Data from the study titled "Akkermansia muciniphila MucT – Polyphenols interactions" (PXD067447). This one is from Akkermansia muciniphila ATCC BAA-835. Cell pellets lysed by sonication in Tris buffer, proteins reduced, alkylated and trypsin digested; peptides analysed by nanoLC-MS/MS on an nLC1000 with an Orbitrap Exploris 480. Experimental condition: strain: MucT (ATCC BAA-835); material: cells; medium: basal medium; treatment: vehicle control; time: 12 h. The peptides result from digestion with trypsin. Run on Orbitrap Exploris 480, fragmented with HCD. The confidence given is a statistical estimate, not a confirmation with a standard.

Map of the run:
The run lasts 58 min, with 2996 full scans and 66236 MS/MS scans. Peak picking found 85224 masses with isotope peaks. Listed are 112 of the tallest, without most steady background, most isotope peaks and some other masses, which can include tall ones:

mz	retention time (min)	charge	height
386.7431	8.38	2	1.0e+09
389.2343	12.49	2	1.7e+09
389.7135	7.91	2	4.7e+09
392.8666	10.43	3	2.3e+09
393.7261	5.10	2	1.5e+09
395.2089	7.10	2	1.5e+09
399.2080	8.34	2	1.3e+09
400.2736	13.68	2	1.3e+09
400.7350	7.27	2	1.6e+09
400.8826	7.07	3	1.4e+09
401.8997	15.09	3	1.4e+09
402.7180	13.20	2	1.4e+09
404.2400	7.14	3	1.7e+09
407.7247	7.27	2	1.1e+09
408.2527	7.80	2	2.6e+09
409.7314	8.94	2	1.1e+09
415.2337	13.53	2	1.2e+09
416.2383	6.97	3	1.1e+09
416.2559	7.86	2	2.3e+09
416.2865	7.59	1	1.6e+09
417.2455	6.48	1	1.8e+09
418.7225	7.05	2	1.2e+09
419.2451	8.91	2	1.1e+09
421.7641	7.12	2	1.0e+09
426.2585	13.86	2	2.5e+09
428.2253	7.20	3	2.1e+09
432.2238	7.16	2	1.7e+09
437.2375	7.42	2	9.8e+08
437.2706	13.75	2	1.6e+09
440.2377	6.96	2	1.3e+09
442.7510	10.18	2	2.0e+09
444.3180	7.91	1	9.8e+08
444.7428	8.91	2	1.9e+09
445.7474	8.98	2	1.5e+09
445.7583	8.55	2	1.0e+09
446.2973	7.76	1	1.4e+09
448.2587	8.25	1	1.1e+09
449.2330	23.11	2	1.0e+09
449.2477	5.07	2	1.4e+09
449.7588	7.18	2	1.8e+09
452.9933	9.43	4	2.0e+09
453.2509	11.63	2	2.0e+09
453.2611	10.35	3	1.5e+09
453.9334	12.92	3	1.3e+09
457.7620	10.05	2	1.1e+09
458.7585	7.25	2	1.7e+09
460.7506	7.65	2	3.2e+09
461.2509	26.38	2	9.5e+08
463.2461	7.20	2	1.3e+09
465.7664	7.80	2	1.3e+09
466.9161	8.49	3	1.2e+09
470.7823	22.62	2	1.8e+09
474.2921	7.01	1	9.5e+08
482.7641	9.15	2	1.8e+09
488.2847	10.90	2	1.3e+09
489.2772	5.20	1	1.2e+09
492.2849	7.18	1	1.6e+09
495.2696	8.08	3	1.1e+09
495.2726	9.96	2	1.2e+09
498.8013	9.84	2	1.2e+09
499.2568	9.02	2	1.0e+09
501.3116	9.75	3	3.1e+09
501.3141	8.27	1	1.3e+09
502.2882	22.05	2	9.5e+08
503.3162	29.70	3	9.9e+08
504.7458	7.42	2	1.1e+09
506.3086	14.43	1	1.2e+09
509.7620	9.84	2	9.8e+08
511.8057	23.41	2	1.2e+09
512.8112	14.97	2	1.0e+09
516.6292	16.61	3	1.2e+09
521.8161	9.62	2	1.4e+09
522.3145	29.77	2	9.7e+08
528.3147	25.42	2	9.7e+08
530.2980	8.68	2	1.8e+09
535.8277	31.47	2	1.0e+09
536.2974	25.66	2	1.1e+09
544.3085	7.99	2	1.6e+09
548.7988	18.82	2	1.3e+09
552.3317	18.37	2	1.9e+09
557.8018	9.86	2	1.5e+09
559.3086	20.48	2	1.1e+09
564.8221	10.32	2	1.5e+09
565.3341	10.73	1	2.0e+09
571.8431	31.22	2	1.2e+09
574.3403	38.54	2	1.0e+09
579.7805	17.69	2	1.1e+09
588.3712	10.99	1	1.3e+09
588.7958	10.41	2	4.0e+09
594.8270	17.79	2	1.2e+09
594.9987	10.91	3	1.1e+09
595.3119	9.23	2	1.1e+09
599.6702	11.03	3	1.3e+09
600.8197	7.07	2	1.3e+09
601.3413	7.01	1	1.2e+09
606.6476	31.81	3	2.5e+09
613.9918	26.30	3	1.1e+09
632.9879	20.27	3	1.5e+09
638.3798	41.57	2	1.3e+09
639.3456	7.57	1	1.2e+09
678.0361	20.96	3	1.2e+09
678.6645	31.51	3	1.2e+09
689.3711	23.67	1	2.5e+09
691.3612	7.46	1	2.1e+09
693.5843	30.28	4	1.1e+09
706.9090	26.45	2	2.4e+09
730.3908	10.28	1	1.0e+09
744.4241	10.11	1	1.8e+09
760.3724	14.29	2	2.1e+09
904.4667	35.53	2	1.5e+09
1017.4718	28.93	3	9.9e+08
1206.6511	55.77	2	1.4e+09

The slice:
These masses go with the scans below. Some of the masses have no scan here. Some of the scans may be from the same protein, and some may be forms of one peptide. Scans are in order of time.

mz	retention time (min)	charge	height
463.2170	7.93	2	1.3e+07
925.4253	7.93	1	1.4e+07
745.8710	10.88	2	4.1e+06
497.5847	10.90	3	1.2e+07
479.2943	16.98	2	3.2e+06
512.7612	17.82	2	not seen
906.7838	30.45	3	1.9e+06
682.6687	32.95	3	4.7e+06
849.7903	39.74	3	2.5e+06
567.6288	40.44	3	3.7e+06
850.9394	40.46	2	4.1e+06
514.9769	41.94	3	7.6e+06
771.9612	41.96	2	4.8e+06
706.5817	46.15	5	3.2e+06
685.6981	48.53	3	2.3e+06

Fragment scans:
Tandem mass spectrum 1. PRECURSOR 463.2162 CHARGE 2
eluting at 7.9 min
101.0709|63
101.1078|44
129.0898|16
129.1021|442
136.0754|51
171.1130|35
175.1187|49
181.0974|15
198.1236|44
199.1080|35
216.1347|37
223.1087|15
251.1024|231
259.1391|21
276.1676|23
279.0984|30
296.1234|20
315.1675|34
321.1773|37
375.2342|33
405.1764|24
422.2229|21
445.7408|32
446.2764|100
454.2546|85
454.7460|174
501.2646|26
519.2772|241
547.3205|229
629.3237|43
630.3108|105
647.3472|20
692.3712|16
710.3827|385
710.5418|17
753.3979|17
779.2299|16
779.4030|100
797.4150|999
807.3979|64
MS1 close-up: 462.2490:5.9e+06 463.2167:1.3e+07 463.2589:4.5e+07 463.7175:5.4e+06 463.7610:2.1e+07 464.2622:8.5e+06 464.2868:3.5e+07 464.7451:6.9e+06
Annotation: 321.1773 y3 | 422.2229 y4 | 519.2772 y5 | 279.0984 b2 | 129.1021 y1-H2O | 216.1347 y2-H2O | 501.2646 y5-H2O | 629.3237 y6-H2O | 630.3108 y6-NH3 | 315.1675 y6-H2O²⁺ | 251.1024 a2 | 101.0709 imm Q | 101.1078 imm K | 136.0754 imm Y
First choice: DYQPTSSK
How sure: very high, 99%
Source protein: Lipoprotein (Amuc_0588, B2UPE8)

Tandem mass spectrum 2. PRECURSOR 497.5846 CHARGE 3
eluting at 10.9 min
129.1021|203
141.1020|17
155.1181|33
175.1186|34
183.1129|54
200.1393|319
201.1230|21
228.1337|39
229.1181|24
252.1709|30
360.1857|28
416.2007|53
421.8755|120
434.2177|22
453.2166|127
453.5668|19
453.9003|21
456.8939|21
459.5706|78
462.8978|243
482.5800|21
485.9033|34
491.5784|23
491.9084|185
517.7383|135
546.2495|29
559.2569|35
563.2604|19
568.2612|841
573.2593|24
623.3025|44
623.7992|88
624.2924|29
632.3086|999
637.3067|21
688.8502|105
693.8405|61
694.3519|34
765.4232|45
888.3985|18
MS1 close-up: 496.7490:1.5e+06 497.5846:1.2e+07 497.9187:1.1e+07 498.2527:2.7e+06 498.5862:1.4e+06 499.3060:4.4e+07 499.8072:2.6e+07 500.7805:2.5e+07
Annotation: 175.1186 y1 | 434.2177 y4 | 563.2604 y5 | 360.1857 y6²⁺ | 453.2166 y8²⁺ | 517.7383 y9²⁺ | 568.2612 y10²⁺ | 632.3086 y11²⁺ | 421.8755 y11³⁺ | 688.8502 y12²⁺ | 459.5706 y12³⁺ | 228.1337 b2 | 888.3985 y8-NH3 | 559.2569 y10-H2O²⁺ | 623.3025 y11-H2O²⁺ | 623.7992 y11-NH3²⁺ | 200.1393 a2 | 491.5784 p-H2O³⁺ | 491.9084 p-NH3³⁺
First choice: NLKTEGEREMAGR
How sure: very high, 99%
Source protein: ABC transporter permease (Amuc_0182, B2ULY2)

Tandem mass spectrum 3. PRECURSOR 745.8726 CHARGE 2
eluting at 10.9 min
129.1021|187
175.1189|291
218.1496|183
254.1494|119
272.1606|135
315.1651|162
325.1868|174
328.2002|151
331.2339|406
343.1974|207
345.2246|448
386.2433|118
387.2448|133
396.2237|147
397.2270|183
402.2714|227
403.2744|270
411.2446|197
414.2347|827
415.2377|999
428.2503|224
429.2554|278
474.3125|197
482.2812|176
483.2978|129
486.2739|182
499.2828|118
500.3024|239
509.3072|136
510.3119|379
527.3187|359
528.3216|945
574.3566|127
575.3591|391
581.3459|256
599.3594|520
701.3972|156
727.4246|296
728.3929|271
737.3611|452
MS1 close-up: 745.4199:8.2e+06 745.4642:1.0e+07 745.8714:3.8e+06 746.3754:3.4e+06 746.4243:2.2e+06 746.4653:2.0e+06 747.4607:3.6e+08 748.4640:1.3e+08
Annotation: 175.1189 y1 | 737.3611 p-NH3²⁺
First choice: NLKTEGEREMAGR
How sure: low, 60%
Source protein: ABC transporter permease (Amuc_0182, B2ULY2), if the peptide is right

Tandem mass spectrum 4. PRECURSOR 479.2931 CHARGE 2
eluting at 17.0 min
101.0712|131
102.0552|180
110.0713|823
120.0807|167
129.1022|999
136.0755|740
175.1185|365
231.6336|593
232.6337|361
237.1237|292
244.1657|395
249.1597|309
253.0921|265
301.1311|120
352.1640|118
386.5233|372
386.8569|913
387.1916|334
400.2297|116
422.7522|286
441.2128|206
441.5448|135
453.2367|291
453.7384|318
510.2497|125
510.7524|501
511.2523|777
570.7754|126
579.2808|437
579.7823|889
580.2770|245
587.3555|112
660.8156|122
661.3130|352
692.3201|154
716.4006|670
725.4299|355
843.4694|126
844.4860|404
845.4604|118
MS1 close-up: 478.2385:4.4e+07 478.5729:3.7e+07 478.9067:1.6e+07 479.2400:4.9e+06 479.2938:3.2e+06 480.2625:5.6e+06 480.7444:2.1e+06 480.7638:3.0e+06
Annotation: 244.1657 y2 | 587.3555 y5 | 716.4006 y6 | 844.4860 y7 | 422.7522 y7²⁺ | 129.1022 y1-H2O | 102.0552 imm E
First choice: IKELVMPK
How sure: high, 90%
Source protein: ABC transporter permease (Amuc_0182, B2ULY2)

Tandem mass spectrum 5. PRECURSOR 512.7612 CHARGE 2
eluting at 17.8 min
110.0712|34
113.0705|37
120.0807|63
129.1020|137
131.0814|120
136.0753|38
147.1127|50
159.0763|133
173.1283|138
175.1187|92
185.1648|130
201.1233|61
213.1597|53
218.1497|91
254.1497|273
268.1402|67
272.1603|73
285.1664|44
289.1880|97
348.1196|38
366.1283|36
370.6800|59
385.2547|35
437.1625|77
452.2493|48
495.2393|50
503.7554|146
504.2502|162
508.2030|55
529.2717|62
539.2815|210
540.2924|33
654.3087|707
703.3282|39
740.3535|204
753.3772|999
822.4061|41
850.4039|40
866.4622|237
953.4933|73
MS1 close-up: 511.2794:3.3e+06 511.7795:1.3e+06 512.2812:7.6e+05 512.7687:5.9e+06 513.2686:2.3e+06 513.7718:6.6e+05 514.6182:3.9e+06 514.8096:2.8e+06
Annotation: -
First choice: unassigned

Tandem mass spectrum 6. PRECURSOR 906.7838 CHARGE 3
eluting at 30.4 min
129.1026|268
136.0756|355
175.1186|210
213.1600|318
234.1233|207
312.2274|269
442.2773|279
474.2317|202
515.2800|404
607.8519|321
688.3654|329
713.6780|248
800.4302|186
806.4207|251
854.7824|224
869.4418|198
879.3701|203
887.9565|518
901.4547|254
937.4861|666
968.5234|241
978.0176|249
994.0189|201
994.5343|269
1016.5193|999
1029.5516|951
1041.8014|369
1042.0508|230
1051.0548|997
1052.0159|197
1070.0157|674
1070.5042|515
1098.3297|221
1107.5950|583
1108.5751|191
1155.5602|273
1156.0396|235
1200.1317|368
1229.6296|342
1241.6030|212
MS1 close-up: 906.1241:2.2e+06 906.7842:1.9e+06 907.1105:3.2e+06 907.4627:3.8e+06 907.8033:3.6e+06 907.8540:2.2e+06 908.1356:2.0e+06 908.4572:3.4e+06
Annotation: 175.1186 y1 | 688.3654 y6 | 1029.5516 y9 | 515.2800 y9²⁺ | 806.4207 y14-NH3²⁺ | 887.9565 y15-NH3²⁺ | 234.1233 a2 | 136.0756 imm Y
First choice: NFQEISHAYQQTELPMLAEKNAR
How sure: low, 60%
Source protein: ABC transporter permease (Amuc_0182, B2ULY2), if the peptide is right

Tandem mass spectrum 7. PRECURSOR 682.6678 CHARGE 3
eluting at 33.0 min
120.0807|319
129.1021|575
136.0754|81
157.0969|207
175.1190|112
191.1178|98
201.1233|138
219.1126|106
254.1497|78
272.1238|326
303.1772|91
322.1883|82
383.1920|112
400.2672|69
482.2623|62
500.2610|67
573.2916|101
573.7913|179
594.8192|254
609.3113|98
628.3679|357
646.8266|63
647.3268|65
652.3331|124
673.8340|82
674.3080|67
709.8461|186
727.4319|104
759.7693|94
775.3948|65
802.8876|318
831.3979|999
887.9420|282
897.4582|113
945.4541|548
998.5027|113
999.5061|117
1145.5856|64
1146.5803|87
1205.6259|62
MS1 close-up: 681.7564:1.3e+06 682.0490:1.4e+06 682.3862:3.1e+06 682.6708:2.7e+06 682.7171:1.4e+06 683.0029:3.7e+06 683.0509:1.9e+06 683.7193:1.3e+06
Annotation: 175.1190 y1 | 303.1772 y2 | 775.3948 y6 | 594.8192 y10²⁺ | 652.3331 y11²⁺ | 709.8461 y12²⁺ | 802.8876 y13²⁺ | 831.3979 y14²⁺ | 887.9420 y15²⁺ | 945.4541 y16²⁺ | 157.0969 b2 | 272.1238 b3 | 129.1021 a2
First choice: GVDLGWDDSRGLETLEQR
How sure: very high, 99%
Source protein: TrkA-C domain protein (Amuc_1490, B2UL39)

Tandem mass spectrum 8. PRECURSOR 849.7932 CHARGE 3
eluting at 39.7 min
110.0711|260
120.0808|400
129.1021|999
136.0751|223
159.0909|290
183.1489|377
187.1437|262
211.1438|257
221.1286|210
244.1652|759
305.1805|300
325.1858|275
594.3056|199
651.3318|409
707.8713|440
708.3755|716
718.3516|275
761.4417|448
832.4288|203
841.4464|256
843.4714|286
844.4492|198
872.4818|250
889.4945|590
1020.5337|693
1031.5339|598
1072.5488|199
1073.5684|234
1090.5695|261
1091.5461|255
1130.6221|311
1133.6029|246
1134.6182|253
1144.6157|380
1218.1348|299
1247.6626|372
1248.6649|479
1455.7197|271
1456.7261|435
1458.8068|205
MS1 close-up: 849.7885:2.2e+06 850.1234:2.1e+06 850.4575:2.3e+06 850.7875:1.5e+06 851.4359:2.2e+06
Annotation: 305.1805 y3 | 761.4417 y7 | 889.4945 y8 | 1020.5337 y9 | 1133.6029 y10 | 1247.6626 y11 | 211.1438 b2 | 718.3516 b7 | 1090.5695 b11 | 594.3056 b12²⁺ | 707.8713 b14²⁺ | 129.1021 y1-H2O | 872.4818 y8-NH3 | 1072.5488 b11-H2O | 183.1489 a2 | 325.1858 int PIN | 110.0711 imm H | 708.3755 b14²⁺ M+1 | 1248.6649 y11 M+1
First choice: IPADSPHIGTTPINLMQTELLGTK
How sure: high, 90%
Source protein: TrkA-C domain protein (Amuc_1490, B2UL39)

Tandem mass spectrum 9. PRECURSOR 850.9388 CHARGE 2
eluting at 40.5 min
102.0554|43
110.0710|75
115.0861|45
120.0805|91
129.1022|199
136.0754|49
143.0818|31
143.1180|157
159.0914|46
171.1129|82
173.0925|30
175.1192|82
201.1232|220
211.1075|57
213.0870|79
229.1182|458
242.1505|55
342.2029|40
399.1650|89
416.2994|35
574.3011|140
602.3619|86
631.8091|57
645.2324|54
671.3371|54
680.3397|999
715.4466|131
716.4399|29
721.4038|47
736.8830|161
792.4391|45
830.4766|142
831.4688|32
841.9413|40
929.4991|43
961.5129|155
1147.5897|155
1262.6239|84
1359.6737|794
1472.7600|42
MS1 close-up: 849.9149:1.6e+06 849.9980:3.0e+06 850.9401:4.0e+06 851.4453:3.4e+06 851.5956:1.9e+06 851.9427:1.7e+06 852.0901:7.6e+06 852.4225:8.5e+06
Annotation: 175.1192 y1 | 416.2994 y3 | 602.3619 y5 | 715.4466 y6 | 830.4766 y7 | 961.5129 y8 | 1147.5897 y9 | 574.3011 y9²⁺ | 1262.6239 y10 | 631.8091 y10²⁺ | 1359.6737 y11 | 680.3397 y11²⁺ | 1472.7600 y12 | 736.8830 y12²⁺ | 229.1182 b2 | 342.2029 b3 | 671.3371 y11-H2O²⁺ | 211.1075 b2-H2O | 102.0554 a1 | 201.1232 a2 | 841.9413 p-H2O²⁺ | 143.1180 int LG-CO | 171.1129 int LG | 213.0870 int PD | 399.1650 int PDW | 645.2324 int PDWMD | 159.0914 imm W
First choice: EVIPDWMDLGEKLR
How sure: very high, 99%
Source protein: ABC transporter permease (Amuc_0182, B2ULY2)

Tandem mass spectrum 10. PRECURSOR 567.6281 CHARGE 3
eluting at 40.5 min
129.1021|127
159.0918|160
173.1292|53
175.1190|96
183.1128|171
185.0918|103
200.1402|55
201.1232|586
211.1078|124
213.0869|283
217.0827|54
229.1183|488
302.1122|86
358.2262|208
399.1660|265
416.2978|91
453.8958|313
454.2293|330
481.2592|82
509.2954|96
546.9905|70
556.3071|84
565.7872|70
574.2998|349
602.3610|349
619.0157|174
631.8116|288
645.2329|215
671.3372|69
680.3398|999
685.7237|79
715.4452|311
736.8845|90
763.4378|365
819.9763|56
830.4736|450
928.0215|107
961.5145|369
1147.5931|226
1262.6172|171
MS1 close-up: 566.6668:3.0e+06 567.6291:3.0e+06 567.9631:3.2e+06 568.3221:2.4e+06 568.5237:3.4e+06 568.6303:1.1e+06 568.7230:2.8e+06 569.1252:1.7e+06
The same neutral mass as scan 9, in a different charge state and at about the same time. The peaks in common include that scan's y7, y8, y9, y9²⁺, y10, y10²⁺, y11²⁺ and y12²⁺.
Annotation: 175.1190 y1 | 416.2978 y3 | 602.3610 y5 | 715.4452 y6 | 358.2262 y6²⁺ | 830.4736 y7 | 961.5145 y8 | 481.2592 y8²⁺ | 1147.5931 y9 | 574.2998 y9²⁺ | 1262.6172 y10 | 631.8116 y10²⁺ | 680.3398 y11²⁺ | 453.8958 y11³⁺ | 736.8845 y12²⁺ | 229.1183 b2 | 200.1402 y3-NH3²⁺ | 565.7872 y9-NH3²⁺ | 671.3372 y11-H2O²⁺ | 211.1078 b2-H2O | 201.1232 a2 | 185.0918 int PD-CO | 213.0869 int PD | 302.1122 int DW | 399.1660 int PDW | 645.2329 int PDWMD | 159.0918 imm W | 454.2293 y11³⁺ M+1
First choice: EVIPDWMDLGEKLR
How sure: very high, 99%
Source protein: ABC transporter permease (Amuc_0182, B2ULY2)

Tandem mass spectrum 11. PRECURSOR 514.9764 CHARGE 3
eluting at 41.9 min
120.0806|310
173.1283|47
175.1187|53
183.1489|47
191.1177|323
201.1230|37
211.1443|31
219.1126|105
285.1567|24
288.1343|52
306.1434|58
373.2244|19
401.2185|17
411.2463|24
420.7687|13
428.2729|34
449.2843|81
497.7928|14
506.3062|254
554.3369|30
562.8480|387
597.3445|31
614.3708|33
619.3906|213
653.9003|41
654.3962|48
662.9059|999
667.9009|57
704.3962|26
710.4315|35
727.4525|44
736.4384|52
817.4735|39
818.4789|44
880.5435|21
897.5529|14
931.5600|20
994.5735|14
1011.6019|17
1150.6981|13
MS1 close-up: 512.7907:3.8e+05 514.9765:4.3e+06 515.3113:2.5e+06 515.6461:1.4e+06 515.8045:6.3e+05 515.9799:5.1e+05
Annotation: 175.1187 y1 | 428.2729 y3 | 614.3708 y5 | 727.4525 y6 | 420.7687 y7²⁺ | 897.5529 y8 | 449.2843 y8²⁺ | 1011.6019 y9 | 506.3062 y9²⁺ | 562.8480 y10²⁺ | 619.3906 y11²⁺ | 662.9059 y12²⁺ | 736.4384 y13²⁺ | 219.1126 b2 | 306.1434 b3 | 411.2463 y3-NH3 | 597.3445 y5-NH3 | 710.4315 y6-NH3 | 880.5435 y8-NH3 | 994.5735 y9-NH3 | 497.7928 y9-NH3²⁺ | 554.3369 y10-NH3²⁺ | 653.9003 y12-H2O²⁺ | 654.3962 y12-NH3²⁺ | 288.1343 b3-H2O | 401.2185 b4-H2O | 191.1177 a2 | 173.1283 int SL-CO | 201.1230 int SL | 285.1567 int LNG | 120.0806 imm F
First choice: AFSLLNGLLSVPRR
How sure: very high, 99%
Source protein: ABC transporter permease (Amuc_0182, B2ULY2)

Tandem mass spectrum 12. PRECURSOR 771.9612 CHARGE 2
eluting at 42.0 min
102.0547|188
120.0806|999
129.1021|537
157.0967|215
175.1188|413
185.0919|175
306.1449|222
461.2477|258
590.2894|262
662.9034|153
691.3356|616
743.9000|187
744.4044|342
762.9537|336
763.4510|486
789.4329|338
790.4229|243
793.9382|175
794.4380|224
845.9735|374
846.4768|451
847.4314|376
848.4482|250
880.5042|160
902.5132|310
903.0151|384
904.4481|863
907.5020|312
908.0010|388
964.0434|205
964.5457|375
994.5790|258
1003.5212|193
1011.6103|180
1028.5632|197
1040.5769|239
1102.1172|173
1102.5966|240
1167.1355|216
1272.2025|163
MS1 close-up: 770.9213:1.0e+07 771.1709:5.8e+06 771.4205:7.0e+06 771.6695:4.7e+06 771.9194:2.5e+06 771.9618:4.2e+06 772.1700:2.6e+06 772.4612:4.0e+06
Same neutral mass as scan 11, at another charge and at about the same time. Shared peaks include that scan's b3, y1, y9 and y12²⁺.
Annotation: 175.1188 y1 | 1011.6103 y9 | 662.9034 y12²⁺ | 306.1449 b3 | 994.5790 y9-NH3 | 762.9537 p-H2O²⁺ | 763.4510 p-NH3²⁺ | 120.0806 imm F
First choice: AFSLLNGLLSVPRR
How sure: high, 90%
Source protein: ABC transporter permease (Amuc_0182, B2ULY2)
Probable second peptide in the scan: GKGAVEGWVAVVRPGNILFEVGGVTESQAR/4 at m/z 771.42, with 461.2477 y4 | 590.2894 y5 | 691.3356 y6 | 847.4314 y8 | 904.4481 y9 | 1003.5212 y10

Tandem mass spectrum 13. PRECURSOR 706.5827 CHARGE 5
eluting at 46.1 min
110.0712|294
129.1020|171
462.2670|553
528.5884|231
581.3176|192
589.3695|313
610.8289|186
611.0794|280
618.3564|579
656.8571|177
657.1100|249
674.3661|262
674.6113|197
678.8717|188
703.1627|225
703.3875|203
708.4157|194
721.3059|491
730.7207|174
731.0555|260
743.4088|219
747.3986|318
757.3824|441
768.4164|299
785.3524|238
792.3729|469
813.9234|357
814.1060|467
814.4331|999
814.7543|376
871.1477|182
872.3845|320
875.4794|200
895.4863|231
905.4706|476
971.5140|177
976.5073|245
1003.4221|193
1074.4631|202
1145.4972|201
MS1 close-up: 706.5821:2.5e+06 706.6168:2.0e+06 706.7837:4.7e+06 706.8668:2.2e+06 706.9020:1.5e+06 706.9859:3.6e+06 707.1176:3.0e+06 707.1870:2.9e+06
Annotation: -
First choice: none found

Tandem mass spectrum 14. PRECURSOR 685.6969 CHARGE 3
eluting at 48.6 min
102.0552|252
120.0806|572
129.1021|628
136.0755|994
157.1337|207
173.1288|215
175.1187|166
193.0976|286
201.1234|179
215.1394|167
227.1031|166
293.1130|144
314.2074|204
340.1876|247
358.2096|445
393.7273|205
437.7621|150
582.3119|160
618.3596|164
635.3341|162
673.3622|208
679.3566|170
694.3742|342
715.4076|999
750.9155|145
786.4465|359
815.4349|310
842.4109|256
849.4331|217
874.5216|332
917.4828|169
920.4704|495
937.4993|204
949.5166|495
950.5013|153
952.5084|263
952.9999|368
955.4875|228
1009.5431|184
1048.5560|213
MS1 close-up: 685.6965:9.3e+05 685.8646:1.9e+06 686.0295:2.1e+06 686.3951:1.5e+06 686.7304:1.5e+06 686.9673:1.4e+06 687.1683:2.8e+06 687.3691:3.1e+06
Annotation: -
First choice: unassigned

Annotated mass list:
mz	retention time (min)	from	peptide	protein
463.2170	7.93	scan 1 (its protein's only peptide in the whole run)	DYQPTSSK	Lipoprotein (B2UPE8) (rests on one peptide)
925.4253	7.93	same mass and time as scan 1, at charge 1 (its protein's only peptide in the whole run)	DYQPTSSK	Lipoprotein (B2UPE8) (rests on one peptide)
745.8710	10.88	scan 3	NLKTEGEREMAGR (uncertain)	ABC transporter permease (B2ULY2), if the peptide is right
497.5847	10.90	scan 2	NLKTEGEREMAGR	ABC transporter permease (B2ULY2)
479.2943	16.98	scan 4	IKELVMPK	ABC transporter permease (B2ULY2)
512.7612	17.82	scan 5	unknown	-
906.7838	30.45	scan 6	NFQEISHAYQQTELPMLAEKNAR (uncertain)	ABC transporter permease (B2ULY2), if the peptide is right
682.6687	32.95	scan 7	GVDLGWDDSRGLETLEQR	TrkA-C domain protein (B2UL39)
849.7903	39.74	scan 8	IPADSPHIGTTPINLMQTELLGTK	TrkA-C domain protein (B2UL39)
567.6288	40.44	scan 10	EVIPDWMDLGEKLR	ABC transporter permease (B2ULY2)
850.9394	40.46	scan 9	EVIPDWMDLGEKLR	ABC transporter permease (B2ULY2)
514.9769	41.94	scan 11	AFSLLNGLLSVPRR	ABC transporter permease (B2ULY2)
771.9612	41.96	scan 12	AFSLLNGLLSVPRR	ABC transporter permease (B2ULY2)
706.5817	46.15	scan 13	unknown	-
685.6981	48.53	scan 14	unknown	-

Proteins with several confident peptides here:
- Scans 2, 4, 9, 10, 11 and 12: 4 peptides of ABC transporter permease (Amuc_0182, B2ULY2). These scans cover residues 80-93, 211-223, 229-242 and 300-307 of its 541 residues. Scans 3 and 6 may belong here too.
- Scans 7 and 8: 2 peptides of TrkA-C domain protein (Amuc_1490, B2UL39). These scans cover residues 243-266 and 309-326 of its 624 residues.